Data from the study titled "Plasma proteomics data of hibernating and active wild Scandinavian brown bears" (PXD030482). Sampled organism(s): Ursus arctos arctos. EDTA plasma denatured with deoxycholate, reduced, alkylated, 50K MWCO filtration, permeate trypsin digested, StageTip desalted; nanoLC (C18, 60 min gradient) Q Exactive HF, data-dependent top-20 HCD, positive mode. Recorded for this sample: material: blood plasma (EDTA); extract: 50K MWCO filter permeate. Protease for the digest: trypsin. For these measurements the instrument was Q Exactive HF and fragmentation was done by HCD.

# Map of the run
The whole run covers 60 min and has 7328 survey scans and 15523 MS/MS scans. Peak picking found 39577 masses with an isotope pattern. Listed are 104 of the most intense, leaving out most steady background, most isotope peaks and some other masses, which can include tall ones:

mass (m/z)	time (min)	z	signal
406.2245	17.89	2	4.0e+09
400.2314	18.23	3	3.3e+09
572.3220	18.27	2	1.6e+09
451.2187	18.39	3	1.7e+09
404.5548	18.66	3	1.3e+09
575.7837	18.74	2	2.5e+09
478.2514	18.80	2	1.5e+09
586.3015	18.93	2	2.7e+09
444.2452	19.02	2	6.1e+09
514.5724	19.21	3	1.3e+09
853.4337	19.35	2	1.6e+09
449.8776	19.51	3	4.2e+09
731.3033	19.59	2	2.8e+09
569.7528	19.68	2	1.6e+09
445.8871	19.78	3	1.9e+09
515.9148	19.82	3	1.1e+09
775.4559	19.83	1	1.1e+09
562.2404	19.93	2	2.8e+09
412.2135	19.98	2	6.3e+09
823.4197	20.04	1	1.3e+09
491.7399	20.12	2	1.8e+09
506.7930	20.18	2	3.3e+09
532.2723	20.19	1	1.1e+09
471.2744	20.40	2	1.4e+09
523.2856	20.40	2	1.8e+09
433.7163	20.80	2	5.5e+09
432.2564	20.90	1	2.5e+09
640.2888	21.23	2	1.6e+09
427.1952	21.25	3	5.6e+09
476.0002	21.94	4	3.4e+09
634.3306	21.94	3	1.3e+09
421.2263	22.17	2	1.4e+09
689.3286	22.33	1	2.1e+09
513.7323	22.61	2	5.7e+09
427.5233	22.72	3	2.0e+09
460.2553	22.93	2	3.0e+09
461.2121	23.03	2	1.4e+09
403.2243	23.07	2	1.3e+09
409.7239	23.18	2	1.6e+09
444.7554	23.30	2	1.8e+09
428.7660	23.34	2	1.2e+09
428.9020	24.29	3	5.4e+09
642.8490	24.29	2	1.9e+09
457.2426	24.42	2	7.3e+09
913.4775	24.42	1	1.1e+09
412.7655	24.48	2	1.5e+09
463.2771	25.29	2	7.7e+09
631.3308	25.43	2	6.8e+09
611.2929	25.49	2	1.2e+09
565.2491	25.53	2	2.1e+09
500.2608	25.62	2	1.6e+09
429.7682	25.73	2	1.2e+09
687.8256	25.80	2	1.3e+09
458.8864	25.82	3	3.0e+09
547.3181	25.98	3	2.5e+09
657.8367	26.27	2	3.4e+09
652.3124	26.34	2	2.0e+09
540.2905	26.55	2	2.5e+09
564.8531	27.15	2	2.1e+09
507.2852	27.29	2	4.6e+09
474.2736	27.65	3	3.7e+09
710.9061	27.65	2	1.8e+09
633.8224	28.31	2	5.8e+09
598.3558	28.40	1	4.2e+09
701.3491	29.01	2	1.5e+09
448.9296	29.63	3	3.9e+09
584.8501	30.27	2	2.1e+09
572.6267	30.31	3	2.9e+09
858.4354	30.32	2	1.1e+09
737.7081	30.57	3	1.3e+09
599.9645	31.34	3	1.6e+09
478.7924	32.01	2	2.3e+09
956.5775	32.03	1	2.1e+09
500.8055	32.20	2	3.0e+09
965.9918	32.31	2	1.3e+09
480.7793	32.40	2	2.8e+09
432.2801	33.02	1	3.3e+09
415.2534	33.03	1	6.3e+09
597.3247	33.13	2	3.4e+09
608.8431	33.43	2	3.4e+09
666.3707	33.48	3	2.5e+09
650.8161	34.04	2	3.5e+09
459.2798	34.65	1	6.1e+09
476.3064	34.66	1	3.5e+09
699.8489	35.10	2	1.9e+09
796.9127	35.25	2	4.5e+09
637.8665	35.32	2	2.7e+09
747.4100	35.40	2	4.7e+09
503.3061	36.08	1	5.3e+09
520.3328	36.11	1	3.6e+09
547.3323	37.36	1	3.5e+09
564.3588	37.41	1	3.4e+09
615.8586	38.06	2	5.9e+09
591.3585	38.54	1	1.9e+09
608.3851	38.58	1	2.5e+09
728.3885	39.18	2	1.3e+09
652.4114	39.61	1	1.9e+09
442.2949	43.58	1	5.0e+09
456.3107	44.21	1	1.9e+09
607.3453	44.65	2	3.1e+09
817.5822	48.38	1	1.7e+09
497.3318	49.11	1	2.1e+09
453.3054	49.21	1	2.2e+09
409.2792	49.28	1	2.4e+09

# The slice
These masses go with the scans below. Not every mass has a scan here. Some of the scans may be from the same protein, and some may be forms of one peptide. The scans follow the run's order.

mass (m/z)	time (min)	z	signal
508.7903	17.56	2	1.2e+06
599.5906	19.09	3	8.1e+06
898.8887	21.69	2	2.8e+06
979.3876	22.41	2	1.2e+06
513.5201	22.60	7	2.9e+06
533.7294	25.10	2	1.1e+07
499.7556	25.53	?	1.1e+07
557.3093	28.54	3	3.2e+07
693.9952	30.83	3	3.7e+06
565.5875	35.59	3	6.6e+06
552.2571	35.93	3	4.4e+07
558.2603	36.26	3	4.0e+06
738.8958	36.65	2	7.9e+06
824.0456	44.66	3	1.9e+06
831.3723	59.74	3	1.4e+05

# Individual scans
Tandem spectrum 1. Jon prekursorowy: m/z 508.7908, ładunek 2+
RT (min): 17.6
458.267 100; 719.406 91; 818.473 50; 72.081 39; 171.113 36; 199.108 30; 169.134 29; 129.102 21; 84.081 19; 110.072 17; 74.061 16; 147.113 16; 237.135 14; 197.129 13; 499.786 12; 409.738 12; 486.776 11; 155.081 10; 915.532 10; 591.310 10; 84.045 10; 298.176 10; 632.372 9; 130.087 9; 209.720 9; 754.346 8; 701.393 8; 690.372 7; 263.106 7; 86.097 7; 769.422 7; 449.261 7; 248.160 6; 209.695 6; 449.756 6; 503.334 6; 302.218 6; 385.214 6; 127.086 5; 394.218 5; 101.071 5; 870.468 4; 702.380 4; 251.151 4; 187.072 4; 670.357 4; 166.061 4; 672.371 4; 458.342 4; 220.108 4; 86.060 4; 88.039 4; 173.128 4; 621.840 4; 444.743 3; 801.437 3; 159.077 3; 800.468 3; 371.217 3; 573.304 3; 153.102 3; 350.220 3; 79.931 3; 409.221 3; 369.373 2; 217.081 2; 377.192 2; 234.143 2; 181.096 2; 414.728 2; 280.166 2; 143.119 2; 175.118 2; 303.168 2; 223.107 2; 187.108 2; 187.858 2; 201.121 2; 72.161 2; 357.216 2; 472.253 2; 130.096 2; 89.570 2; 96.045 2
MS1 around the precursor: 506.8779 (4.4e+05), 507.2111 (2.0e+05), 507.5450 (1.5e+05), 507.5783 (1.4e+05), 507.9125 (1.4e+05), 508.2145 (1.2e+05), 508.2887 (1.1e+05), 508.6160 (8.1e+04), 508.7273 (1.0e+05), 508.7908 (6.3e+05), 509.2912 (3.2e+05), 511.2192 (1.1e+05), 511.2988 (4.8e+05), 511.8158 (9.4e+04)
Marked peaks:
72.081,V immonium
74.061,a1
84.045,E-H2O immonium
84.081,K-NH3 immonium
129.102,y1-H2O
130.087,y1-NH3
147.113,y1
169.134,int. PV-CO
171.113,a2
173.128,int. VT-CO
181.096,b2-H2O
187.108,int. VS
197.129,int. PV
199.108,b2
201.121,int. VT
217.081,int. SE
248.160,y2
280.166,b3-H2O
298.176,b3
409.738,y7^2
449.261,y8-H2O^2
449.756,y8-NH3^2
458.267,y8^2
472.253,int. VSER
499.786,p-H2O^2
503.334,y4
632.372,y5
670.357,b6
701.393,y6-H2O
702.380,y6-NH3
719.406,y6
769.422,b7
800.468,y7-H2O
818.473,y7
870.468,b8
915.532,y8
Top hit: TPVSERVTK [99%]
Source protein: Albumin (ALB, A0A384C9B0, Ursus maritimus)

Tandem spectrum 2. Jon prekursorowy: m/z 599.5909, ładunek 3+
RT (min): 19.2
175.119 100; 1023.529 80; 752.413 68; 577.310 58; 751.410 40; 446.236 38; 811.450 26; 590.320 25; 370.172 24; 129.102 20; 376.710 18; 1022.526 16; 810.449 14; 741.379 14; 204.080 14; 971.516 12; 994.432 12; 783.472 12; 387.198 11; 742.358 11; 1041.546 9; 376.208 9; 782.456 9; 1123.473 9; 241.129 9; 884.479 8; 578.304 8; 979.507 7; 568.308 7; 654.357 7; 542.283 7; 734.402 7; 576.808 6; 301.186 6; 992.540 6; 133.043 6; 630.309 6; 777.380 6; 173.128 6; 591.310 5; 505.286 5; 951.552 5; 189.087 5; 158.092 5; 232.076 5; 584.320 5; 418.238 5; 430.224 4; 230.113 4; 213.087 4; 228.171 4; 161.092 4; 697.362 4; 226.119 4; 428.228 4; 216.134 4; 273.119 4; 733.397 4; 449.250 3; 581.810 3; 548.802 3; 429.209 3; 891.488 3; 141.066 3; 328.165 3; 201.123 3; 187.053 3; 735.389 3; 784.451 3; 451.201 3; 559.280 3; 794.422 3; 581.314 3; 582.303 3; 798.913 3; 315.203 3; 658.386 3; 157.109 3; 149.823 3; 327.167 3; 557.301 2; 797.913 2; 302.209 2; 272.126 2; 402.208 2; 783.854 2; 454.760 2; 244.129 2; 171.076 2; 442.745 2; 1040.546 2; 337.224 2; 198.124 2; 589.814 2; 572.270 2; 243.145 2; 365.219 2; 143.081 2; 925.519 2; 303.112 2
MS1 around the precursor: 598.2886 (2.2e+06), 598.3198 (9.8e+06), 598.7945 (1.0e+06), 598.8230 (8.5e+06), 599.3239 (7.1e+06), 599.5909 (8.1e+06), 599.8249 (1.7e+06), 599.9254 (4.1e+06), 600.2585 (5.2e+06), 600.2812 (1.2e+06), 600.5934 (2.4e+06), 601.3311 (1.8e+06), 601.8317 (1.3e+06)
Marked peaks:
129.102,y1-H2O
133.043,a1
204.080,a2
232.076,b2
301.186,y3
303.112,b3
430.224,y4
559.280,y5
630.309,y6
777.380,y7
994.432,y9
1123.473,y10
Top hit: C[+57.0215]AAENKEGC[+57.0215]FAEEGPK [90%]
Source protein: Albumin (ALB, A0A384C9B0, Ursus maritimus)

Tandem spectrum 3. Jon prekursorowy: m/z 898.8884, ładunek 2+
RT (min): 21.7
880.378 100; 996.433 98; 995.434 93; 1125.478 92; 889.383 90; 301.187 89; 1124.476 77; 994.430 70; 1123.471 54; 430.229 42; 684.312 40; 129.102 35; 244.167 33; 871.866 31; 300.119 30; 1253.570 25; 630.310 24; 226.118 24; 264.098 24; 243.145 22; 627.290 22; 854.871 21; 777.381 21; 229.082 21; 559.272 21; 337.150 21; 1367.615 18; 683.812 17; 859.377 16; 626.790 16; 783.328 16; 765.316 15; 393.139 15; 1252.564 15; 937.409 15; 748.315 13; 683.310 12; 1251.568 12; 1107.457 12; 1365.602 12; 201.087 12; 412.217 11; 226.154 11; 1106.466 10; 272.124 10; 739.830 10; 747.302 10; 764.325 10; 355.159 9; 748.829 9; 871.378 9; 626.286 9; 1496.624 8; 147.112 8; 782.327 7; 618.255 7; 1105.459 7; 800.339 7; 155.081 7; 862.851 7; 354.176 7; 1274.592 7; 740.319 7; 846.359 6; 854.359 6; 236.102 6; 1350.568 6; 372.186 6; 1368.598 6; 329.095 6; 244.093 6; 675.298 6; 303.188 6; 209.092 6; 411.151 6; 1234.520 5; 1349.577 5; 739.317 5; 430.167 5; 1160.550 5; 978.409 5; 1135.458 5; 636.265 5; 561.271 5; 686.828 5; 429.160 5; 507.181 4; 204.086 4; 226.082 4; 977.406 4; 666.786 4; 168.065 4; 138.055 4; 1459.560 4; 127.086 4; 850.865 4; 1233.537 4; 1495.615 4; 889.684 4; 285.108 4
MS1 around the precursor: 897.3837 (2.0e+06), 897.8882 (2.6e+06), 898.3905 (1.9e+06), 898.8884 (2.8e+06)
Same neutral mass as scan 2, in a different charge state, but 3 min later. Recurring here: that scan's y3, y4, y5, y6, y7, y9 and y10.
Marked peaks:
129.102,y1-H2O
147.112,y1
226.154,y2-H2O
244.167,y2
272.124,int. AAE
301.187,y3
354.176,int. ENK-H2O
372.186,int. ENK
412.217,y4-H2O
430.229,y4
559.272,y5
626.286,y11^2
630.310,y6
683.310,y12^2
683.812,y12^2 iso1
739.317,y13-NH3^2
777.381,y7
937.409,y8
977.406,y9-NH3
978.409,y9-NH3 iso1
994.430,y9
1105.459,y10-H2O
1123.471,y10
1251.568,y11
1252.564,y11 iso1
1365.602,y12
Top hit: C[+57.0215]AAENKEGC[+57.0215]FAEEGPK [90%]
Source protein: Albumin (ALB, A0A384C9B0, Ursus maritimus)

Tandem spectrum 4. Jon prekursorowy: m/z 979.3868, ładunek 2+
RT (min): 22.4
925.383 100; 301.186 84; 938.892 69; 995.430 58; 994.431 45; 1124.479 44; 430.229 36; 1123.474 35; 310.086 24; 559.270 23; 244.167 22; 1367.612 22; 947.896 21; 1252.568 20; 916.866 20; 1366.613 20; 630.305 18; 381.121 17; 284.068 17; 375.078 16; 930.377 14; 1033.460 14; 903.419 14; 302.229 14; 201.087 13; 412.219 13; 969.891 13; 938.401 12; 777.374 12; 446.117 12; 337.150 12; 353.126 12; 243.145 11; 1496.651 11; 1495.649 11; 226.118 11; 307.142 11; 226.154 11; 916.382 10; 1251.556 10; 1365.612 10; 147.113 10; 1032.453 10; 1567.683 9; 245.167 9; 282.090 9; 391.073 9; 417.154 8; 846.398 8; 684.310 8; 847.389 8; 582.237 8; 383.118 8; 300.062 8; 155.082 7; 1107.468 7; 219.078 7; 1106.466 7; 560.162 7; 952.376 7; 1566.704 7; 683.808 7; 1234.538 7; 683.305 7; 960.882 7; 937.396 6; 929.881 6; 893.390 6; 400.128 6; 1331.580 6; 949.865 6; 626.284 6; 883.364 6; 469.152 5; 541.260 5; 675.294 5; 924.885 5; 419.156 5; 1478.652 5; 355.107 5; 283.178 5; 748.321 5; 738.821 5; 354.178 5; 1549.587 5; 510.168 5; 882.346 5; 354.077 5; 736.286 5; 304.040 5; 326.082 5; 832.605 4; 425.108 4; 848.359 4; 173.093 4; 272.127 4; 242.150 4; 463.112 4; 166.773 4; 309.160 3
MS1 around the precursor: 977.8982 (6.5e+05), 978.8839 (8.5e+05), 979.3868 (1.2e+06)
Compared with scan 3, this peptide measures about 161.00 Da heavier. The peaks in common include that scan's y5, y6, y7, y8, y9, y10, y11 and y11^2.
Marked peaks:
147.113,y1
226.154,y2-H2O
244.167,y2
283.178,y3-H2O
301.186,y3
412.219,y4-H2O
430.229,y4
541.260,y5-H2O
559.270,y5
626.284,y11^2
630.305,y6
675.294,y12-NH3^2
683.808,y12^2
684.310,y12^2 iso1
748.321,y13^2
777.374,y7
937.396,y8
994.431,y9
1106.466,y10-NH3
1107.468,y10-NH3 iso1
1123.474,y10
1124.479,y10 iso1
1234.538,y11-NH3
1251.556,y11
1366.613,y12
1367.612,y12 iso1
1495.649,y13
1496.651,y13 iso1
1566.704,y14
Top hit: C[+57.0215]C[+57.0215]AAEN[+0.9840]KEGC[+57.0215]FAEEGPK [85%]
Source protein: Albumin (ALB, A0A384C9B0, Ursus maritimus)

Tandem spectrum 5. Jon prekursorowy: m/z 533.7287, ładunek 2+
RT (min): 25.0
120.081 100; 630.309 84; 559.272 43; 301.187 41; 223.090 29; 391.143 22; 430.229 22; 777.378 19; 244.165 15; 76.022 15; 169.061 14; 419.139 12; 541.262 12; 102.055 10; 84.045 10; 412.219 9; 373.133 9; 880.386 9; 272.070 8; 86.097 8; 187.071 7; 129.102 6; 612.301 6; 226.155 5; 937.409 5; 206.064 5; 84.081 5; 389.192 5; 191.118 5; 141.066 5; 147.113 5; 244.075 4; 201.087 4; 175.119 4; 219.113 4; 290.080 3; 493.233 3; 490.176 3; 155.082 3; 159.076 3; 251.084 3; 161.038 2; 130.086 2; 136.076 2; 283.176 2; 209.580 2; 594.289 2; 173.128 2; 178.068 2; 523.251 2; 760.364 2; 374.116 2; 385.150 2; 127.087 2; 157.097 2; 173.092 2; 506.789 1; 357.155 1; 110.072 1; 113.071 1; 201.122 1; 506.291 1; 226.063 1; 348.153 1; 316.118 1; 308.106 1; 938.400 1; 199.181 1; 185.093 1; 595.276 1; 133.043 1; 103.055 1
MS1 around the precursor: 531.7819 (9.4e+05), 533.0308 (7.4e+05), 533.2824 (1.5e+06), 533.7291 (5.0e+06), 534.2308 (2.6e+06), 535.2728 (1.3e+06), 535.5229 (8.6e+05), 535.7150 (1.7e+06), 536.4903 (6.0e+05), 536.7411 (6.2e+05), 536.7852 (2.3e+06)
Compared with scan 2, the neutral mass is about 730.31 Da lighter. Recurring here: scan 2's y3, y4, y5, y6 and y7.
Marked peaks:
84.045,E-H2O immonium
84.081,K-NH3 immonium
102.055,a1
120.081,F immonium
127.087,int. GP-CO
129.102,y1-H2O
130.086,y1-NH3
133.043,int. GC-CO
147.113,y1
155.082,int. GP
159.076,a2
161.038,int. GC
169.061,b2-H2O
173.092,int. AE-CO
187.071,b2
191.118,int. FA-CO
201.087,int. AE
219.113,int. FA
223.090,int. CF-CO
226.155,y2-H2O
244.165,y2
251.084,int. CF
272.070,b3-H2O
283.176,y3-H2O
290.080,b3
301.187,y3
308.106,int. GCF
348.153,int. FAE
389.192,y7^2
412.219,y4-H2O
419.139,b4-H2O
430.229,y4
490.176,b5-H2O
541.262,y5-H2O
559.272,y5
612.301,y6-H2O
630.309,y6
777.378,y7
880.386,y8
937.409,y9
Top hit: EGCFAEEGPK [99%]
Source protein: Albumin (ALB, A0A384C9B0, Ursus maritimus)

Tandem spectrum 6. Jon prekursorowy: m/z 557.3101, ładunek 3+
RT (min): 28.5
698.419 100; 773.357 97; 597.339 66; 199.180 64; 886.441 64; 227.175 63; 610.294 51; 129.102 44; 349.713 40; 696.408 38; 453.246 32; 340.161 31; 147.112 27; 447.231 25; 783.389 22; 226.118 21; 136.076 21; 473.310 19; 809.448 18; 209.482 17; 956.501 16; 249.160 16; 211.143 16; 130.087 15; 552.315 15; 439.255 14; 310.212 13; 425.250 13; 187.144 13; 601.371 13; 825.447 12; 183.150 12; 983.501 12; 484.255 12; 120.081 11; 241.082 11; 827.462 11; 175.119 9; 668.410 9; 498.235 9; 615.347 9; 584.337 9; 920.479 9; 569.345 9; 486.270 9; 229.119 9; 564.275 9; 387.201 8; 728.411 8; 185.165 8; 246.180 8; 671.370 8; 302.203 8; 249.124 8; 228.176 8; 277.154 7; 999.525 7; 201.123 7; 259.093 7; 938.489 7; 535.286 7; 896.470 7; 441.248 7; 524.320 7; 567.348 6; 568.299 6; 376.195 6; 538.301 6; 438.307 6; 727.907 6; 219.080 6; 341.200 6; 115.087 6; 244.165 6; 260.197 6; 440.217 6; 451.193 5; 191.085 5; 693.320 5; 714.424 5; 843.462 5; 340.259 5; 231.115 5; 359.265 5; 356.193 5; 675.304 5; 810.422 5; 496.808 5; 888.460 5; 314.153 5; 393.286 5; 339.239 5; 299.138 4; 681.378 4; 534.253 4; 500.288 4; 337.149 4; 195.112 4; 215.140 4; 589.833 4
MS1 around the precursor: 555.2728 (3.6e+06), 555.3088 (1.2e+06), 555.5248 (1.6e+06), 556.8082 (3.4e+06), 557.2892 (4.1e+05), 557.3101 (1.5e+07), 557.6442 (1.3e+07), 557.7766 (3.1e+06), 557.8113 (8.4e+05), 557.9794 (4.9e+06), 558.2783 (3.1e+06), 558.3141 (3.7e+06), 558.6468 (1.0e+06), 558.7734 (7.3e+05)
Marked peaks:
120.081,F immonium
129.102,y1-H2O
130.087,y1-NH3
147.112,y1
246.180,y2
249.124,a2
310.212,int. PLV
339.239,int. KPL
340.161,int. PQN
341.200,y6-NH3^2
349.713,y6^2
356.193,int. QNL
359.265,y3
387.201,b3-H2O
438.307,int. KPLV
439.255,int. PLVE
453.246,int. PQNL
473.310,y4
484.255,b4-H2O
535.286,b9^2
552.315,int. PQNLV
568.299,int. PLVEE
584.337,y5-NH3
597.339,b5-H2O
601.371,y5
615.347,b5
696.408,b6-H2O
698.419,y6
714.424,b6
809.448,y7-H2O
810.422,y7-NH3
825.447,b7-H2O
827.462,y7
843.462,b7
938.489,y8-H2O
956.501,y8
Top hit: EFKPLVEEPQNLVK [99%]
Source protein: Albumin (ALB, A0A384C9B0, Ursus maritimus)

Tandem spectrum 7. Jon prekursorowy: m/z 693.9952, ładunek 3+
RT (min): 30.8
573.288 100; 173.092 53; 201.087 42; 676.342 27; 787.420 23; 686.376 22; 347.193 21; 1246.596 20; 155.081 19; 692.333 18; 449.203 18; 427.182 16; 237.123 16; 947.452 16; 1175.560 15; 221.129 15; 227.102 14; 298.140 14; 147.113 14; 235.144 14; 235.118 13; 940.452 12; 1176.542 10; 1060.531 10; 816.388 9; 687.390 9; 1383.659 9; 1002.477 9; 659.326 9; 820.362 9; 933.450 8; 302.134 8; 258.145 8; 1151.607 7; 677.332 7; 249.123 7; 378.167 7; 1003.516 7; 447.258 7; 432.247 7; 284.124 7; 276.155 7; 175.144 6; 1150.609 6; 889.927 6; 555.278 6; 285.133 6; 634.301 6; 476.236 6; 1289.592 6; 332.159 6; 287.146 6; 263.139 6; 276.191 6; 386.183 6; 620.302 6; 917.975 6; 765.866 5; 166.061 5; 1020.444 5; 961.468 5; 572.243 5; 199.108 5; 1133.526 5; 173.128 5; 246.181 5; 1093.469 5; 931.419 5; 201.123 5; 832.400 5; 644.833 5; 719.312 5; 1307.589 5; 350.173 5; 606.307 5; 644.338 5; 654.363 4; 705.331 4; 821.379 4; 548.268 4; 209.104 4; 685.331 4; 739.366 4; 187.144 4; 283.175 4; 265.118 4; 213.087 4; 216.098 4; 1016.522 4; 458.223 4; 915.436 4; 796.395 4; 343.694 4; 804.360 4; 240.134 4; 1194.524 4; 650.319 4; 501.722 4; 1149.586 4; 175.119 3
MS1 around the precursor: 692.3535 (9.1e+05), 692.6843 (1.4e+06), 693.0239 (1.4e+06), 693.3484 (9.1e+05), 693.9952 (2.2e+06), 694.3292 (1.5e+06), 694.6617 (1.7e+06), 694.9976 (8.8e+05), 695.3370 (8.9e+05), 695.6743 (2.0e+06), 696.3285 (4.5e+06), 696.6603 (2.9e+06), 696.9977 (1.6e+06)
Marked peaks:
147.113,y1
173.092,a2
199.108,int. PE-CO
201.087,b2
209.104,int. HA
221.129,int. TF-CO
227.102,int. PE
249.123,int. TF
258.145,y2-H2O
276.155,y2
284.124,b3-H2O
285.133,int. FH
287.146,y5^2
298.140,int. PEA
302.134,b3
332.159,int. TFT-H2O
343.694,y6^2
347.193,y3
350.173,int. TFT
378.167,int. ETF
386.183,int. TFH
427.182,int. PEAE
449.203,b4
458.223,y4-H2O
476.236,y4
501.722,b9-H2O^2
555.278,y5-H2O
573.288,y5
686.376,y6
692.333,y12^2
765.866,y13^2
787.420,y7
816.388,y14^2
889.927,y15^2
940.452,y16^2
947.452,y8
1020.444,b9
1060.531,y9
1133.526,b10
1175.560,y10
1246.596,y11
1383.659,y12
Top hit: AETFTFHADLC[+57.0215]TLPEAEK [99%]
Source protein: Albumin (ALB, A0A384C9B0, Ursus maritimus)

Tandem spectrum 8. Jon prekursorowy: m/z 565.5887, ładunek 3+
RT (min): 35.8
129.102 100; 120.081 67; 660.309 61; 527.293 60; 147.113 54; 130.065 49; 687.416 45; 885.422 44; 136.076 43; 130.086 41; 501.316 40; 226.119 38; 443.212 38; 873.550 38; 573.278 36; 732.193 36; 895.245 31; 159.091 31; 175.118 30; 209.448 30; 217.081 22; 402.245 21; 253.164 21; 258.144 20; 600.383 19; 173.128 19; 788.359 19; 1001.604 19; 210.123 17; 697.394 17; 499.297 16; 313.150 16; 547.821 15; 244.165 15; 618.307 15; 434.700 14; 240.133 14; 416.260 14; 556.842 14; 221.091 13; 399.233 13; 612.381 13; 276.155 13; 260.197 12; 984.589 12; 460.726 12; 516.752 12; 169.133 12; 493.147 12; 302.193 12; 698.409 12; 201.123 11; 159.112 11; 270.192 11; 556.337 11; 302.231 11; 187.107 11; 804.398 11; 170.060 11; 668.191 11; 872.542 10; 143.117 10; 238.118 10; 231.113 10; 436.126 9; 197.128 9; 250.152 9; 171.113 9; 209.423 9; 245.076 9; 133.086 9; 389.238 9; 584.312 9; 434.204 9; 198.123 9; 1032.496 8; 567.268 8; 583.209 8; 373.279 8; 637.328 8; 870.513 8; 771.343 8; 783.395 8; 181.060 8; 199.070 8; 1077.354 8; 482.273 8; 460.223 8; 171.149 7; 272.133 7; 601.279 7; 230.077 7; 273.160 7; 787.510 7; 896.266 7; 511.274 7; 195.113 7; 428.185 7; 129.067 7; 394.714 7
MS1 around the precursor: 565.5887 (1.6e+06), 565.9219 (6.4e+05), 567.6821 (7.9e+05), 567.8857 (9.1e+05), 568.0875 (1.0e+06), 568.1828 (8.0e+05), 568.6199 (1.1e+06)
Marked peaks:
136.076,Y immonium
175.118,y1
272.133,y2-NH3
402.245,y3
501.316,y4
600.383,y5
668.191,b6-CH4SO
687.416,y6
732.193,b6
895.245,b7
1077.354,b9-H2O
Top hit: M[+15.9949]SC[+57.0215]AEDYLSVVLNR plus a sodium ion in place of a proton (+21.982 Da), site not determined [90%]
Source protein: Albumin (ALB, A0A384C9B0, Ursus maritimus)

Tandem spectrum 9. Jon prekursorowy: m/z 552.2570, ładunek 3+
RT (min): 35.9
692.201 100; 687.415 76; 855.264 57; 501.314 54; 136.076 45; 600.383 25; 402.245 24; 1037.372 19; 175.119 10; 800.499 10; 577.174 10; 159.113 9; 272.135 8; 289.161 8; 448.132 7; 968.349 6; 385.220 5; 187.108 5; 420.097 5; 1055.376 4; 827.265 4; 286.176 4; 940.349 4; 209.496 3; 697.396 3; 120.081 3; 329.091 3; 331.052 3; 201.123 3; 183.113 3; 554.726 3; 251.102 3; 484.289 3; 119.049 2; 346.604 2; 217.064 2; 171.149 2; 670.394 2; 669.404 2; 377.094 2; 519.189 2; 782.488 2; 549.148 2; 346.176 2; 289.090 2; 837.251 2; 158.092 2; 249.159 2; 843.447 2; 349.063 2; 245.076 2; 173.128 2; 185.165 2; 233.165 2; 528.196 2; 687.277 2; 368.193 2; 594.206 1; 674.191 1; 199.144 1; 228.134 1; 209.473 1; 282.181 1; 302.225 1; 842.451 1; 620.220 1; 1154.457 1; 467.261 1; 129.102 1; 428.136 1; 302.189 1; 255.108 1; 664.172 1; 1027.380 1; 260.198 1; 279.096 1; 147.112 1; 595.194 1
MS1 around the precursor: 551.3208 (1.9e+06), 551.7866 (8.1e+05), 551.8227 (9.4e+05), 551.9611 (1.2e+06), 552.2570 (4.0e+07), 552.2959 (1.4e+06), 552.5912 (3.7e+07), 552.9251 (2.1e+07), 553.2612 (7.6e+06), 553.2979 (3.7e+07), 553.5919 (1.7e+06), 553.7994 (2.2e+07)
Against scan 8, the neutral mass is about 40.00 Da lighter. Shared peaks include that scan's y1, y3, y4, y5 and y6. Shifted by that mass: scan 8's b6 to 692.201, b7 to 855.264.
Marked peaks:
136.076,Y immonium
158.092,y1-NH3
159.113,int. SV-CO
171.149,int. VV-CO
173.128,int. LS-CO
175.119,y1
183.113,int. LS-H2O
187.108,int. SV
199.144,int. VV
201.123,int. LS
217.064,b2
228.134,int. LN
245.076,int. ED
251.102,int. DY-CO
272.135,y2-NH3
279.096,int. DY
286.176,int. SVV
289.161,y2
377.094,b3
385.220,y3-NH3
402.245,y3
448.132,b4
484.289,y4-NH3
501.314,y4
577.174,b5
600.383,y5
669.404,y6-H2O
670.394,y6-NH3
674.191,b6-H2O
687.415,y6
692.201,b6
782.488,y7-H2O
800.499,y7
827.265,a7
837.251,b7-H2O
855.264,b7
940.349,a8
968.349,b8
1027.380,a9
1037.372,b9-H2O
1055.376,b9
1154.457,b10
Top hit: M[+15.9949]S[-18.0106]C[+57.0215]AEDYLSVVLNR [75%]; else M[+15.9949]SC[+57.0215]AED[-18.0106]YLSVVLNR [10%]
Localization is not certain.
Source protein: Albumin (ALB, A0A384C9B0, Ursus maritimus)

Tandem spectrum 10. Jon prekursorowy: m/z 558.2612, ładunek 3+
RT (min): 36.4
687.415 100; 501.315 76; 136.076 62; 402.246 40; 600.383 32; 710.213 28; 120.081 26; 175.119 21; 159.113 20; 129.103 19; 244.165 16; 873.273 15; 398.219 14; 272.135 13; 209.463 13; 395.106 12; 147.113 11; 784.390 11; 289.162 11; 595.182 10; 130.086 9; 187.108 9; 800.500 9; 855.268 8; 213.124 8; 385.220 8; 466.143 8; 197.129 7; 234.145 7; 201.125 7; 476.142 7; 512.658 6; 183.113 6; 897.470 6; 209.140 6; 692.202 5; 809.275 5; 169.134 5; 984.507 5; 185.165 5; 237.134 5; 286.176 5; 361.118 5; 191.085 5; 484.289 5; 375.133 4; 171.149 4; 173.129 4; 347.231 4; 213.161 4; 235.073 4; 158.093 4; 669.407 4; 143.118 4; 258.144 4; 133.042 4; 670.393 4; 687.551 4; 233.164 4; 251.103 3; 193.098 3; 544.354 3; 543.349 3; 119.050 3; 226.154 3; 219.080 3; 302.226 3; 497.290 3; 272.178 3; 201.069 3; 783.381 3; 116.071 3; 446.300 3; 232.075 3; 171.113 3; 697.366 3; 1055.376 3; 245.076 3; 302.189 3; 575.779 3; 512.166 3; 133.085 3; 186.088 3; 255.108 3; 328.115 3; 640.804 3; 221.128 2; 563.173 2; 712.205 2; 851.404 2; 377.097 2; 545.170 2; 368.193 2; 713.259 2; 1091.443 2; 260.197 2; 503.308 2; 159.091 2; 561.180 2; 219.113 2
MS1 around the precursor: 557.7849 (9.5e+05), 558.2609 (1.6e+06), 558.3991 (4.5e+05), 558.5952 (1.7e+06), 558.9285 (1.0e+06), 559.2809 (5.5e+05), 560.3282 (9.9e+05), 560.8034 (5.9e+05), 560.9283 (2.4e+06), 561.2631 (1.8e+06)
Relative to scan 8, this peptide measures about 21.98 Da lighter. Recurring here: scan 8's y1, y3, y4, y5 and y6. Shifted by that mass: scan 8's b6 to 710.213, b7 to 873.273.
Marked peaks:
133.042,C(cam) immonium
136.076,Y immonium
158.093,y1-NH3
159.113,int. SV-CO
173.129,int. LS-CO
175.119,y1
183.113,int. LS-H2O
185.165,int. VL-CO
187.108,int. SV
201.125,int. LS
213.161,int. VL
232.075,int. C[+57.0215]A
235.073,b2
245.076,int. ED
272.135,y2-NH3
286.176,int. SVV
289.162,y2
361.118,int. C[+57.0215]AE
377.097,b3-H2O
385.220,y3-NH3
395.106,b3
402.246,y3
466.143,b4
476.142,int. C[+57.0215]AED
484.289,y4-NH3
501.315,y4
595.182,b5
600.383,y5
669.407,y6-H2O
670.393,y6-NH3
687.415,y6
692.202,b6-H2O
710.213,b6
800.500,y7
809.275,b7-CH4SO
855.268,b7-H2O
873.273,b7
1055.376,b9-H2O
Top hit: M[+15.9949]SC[+57.0215]AEDYLSVVLNR [99%]
Source protein: Albumin (ALB, A0A384C9B0, Ursus maritimus)

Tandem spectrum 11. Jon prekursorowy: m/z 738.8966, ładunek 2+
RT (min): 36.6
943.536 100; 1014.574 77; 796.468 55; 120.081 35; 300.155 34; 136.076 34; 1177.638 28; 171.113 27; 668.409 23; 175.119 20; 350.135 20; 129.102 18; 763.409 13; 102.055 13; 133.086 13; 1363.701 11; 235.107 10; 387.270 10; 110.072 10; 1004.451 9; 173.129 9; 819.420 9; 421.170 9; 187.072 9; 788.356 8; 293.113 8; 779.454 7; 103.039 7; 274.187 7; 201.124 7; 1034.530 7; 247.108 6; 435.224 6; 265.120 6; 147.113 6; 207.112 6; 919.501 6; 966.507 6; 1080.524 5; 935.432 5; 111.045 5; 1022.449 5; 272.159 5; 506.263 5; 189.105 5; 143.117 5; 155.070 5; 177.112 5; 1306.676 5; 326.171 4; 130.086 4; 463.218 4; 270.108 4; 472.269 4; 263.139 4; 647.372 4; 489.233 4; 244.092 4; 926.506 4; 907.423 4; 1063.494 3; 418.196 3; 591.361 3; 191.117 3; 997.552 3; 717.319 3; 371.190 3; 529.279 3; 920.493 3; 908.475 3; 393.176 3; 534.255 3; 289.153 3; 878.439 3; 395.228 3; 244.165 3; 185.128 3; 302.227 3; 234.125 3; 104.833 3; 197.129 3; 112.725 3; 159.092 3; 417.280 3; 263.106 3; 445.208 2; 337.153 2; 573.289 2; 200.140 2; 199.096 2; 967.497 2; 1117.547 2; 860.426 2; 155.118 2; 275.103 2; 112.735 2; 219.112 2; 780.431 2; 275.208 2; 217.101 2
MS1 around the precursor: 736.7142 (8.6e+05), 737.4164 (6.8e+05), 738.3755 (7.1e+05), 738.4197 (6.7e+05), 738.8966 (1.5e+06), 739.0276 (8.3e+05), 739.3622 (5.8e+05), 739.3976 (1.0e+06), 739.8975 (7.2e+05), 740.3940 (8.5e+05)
Marked peaks:
102.055,E immonium
120.081,F immonium
136.076,Y immonium
143.117,a2
171.113,b2
175.119,y1
185.128,int. AL
187.072,int. GE
191.117,int. AF-CO
207.112,int. YA-CO
219.112,int. AF
235.107,int. YA
265.120,int. EY-CO
272.159,a3
274.187,y2
275.103,int. EY-H2O
293.113,int. EY
300.155,b3
350.135,int. GEY
387.270,y3
395.228,int. N[-17.0265]ALL
421.170,int. GEYA
435.224,a4
445.208,b4-H2O
463.218,b4
472.269,y8^2
506.263,a5
534.255,b5
668.409,y6
796.468,y7
926.506,y8-NH3
943.536,y8
997.552,y9-NH3
1014.574,y9
1177.638,y10
1306.676,y11
1363.701,y12
Top hit: LGEYAFQN[-17.0265]ALLVR [70%]
Source protein: Albumin (ALB, A0A384C9B0, Ursus maritimus), if the peptide is right

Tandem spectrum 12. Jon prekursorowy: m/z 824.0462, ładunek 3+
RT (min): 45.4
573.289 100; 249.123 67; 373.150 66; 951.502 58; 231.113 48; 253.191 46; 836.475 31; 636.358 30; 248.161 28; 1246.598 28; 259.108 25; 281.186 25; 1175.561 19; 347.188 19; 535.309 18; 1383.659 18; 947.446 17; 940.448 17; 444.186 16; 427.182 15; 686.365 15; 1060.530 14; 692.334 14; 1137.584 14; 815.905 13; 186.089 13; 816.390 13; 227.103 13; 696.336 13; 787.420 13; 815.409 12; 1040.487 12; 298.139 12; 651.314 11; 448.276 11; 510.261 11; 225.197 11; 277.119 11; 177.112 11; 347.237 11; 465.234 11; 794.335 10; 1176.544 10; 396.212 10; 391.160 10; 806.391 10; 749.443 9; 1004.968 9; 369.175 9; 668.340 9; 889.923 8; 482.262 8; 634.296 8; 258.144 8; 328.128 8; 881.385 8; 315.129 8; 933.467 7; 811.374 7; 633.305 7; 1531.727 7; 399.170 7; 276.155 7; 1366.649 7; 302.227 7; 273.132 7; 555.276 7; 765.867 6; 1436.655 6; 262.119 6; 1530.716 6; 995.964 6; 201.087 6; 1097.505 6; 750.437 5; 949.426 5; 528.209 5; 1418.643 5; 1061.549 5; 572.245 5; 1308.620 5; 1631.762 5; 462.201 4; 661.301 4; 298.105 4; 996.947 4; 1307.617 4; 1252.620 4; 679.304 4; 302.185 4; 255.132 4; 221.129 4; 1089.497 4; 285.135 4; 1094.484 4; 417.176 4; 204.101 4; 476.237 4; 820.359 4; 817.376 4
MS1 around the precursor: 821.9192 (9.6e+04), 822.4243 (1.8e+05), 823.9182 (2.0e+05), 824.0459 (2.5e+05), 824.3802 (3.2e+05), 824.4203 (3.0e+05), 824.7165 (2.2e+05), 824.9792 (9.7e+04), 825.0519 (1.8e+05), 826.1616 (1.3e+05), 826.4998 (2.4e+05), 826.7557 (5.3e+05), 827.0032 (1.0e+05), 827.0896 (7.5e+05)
Against scan 7, this peptide measures about 390.15 Da heavier. Shared peaks include scan 7's y10, y11, y12, y12^2, y13^2, y14^2, y15^2 and y16^2.
Marked peaks:
186.089,int. NA
201.087,int. AE
227.103,int. PE
249.123,a2
258.144,y2-H2O
259.108,b2-H2O
262.119,int. FN
276.155,y2
277.119,b2
285.135,int. FH
298.139,int. PEA
315.129,int. NAE
347.188,y3
373.150,b3-H2O
391.160,b3
427.182,int. PEAE
444.186,b4-H2O
462.201,b4
476.237,y4
555.276,y5-H2O
573.289,y5
686.365,y6
692.334,y12^2
765.867,y13^2
787.420,y7
816.390,y14^2
889.923,y15^2
940.448,y16^2
947.446,y8
949.426,b16^2
995.964,y17-H2O^2
1004.968,y17^2
1040.487,y18^2
1060.530,y9
1097.505,y19^2
1175.561,y10
1246.598,y11
1383.659,y12
1530.716,y13
1531.727,y13 iso1
1631.762,y14
Top hit: EFNAETFTFHADLC[+57.0215]TLPEAEK [99%]
Source protein: Albumin (ALB, A0A384C9B0, Ursus maritimus)

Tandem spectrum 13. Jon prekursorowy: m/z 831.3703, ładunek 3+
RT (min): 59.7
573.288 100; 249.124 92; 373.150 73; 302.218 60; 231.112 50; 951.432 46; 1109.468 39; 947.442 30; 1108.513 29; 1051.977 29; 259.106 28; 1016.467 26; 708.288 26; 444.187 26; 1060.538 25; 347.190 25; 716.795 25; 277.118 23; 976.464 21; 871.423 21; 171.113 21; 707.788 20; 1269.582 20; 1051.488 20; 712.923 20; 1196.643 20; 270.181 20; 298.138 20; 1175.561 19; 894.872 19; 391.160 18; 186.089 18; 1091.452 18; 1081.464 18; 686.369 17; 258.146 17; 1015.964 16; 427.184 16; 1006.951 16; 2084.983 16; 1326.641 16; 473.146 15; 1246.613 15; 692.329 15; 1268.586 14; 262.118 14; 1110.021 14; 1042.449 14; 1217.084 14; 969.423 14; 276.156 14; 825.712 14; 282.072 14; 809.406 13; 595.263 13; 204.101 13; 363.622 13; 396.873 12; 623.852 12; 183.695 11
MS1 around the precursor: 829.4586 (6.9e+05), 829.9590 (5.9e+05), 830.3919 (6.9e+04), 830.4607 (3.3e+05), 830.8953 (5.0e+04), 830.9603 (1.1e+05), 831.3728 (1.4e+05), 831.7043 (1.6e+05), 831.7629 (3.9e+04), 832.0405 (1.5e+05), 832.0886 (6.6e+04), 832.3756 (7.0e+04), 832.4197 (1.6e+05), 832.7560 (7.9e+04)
Relative to scan 12, this peptide measures about 21.97 Da heavier. Recurring here: scan 12's y3, y5, y6, y8, y9, y10, y11 and y12^2. Moved by the same mass, divided by the ion's charge: scan 12's y17^2 to 1015.964, y18^2 to 1051.488, y19^2 to 1108.513.
Marked peaks:
186.089,int. NA
249.124,a2
258.146,y2-H2O
259.106,b2-H2O
262.118,int. FN
276.156,y2
277.118,b2
298.138,int. PEA
347.190,y3
373.150,b3-H2O
391.160,b3
427.184,int. PEAE
444.187,b4-H2O
573.288,y5
686.369,y6
692.329,y12^2
707.788,b12-H2O^2
708.288,b12-NH3^2
716.795,b12^2
825.712,p-NH3^3
894.872,b15-H2O^2
947.442,y8
1006.951,y17-H2O^2
1015.964,y17^2
1016.467,y17^2 iso1
1051.488,y18^2
1060.538,y9
1081.464,a9
1091.452,b9-H2O
1108.513,y19^2
1109.468,b9
1175.561,y10
1246.613,y11
Top hit: EFNAETFTFHADLC[+57.0215]TLPEAEK, carrying a sodium ion in place of a proton (+21.982 Da) at an undetermined site [90%]
Source protein: Albumin (ALB, A0A384C9B0, Ursus maritimus)

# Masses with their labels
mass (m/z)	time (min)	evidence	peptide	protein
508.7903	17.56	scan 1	TPVSERVTK	ALB
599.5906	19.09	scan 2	C[+57.0215]AAENKEGC[+57.0215]FAEEGPK	ALB
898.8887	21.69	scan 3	C[+57.0215]AAENKEGC[+57.0215]FAEEGPK	ALB
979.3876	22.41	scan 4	C[+57.0215]C[+57.0215]AAEN[+0.9840]KEGC[+57.0215]FAEEGPK	ALB
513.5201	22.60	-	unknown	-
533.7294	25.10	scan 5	EGCFAEEGPK	ALB
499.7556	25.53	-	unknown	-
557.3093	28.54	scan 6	EFKPLVEEPQNLVK	ALB
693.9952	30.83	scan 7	AETFTFHADLC[+57.0215]TLPEAEK	ALB
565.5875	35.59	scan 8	M[+15.9949]SC[+57.0215]AEDYLSVVLNR with a sodium ion in place of a proton (+21.982 Da) (unlocalised)	ALB
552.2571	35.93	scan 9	M[+15.9949]S[-18.0106]C[+57.0215]AEDYLSVVLNR (site uncertain)	ALB
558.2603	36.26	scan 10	M[+15.9949]SC[+57.0215]AEDYLSVVLNR	ALB
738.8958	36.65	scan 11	LGEYAFQN[-17.0265]ALLVR (uncertain)	ALB, if the peptide is right
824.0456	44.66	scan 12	EFNAETFTFHADLC[+57.0215]TLPEAEK	ALB
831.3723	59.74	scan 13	EFNAETFTFHADLC[+57.0215]TLPEAEK with a sodium ion in place of a proton (+21.982 Da) (unlocalised)	ALB

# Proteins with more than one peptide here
- Scans 1, 2, 3, 4, 5, 6, 7, 8, 9, 10, 12 and 13: 8 peptides of Albumin (ALB, A0A384C9B0, Ursus maritimus). These scans cover residues 400-413, 470-483, 491-499, 525-545 and 582-598 of its 608 residues. Scan 11 may belong here too.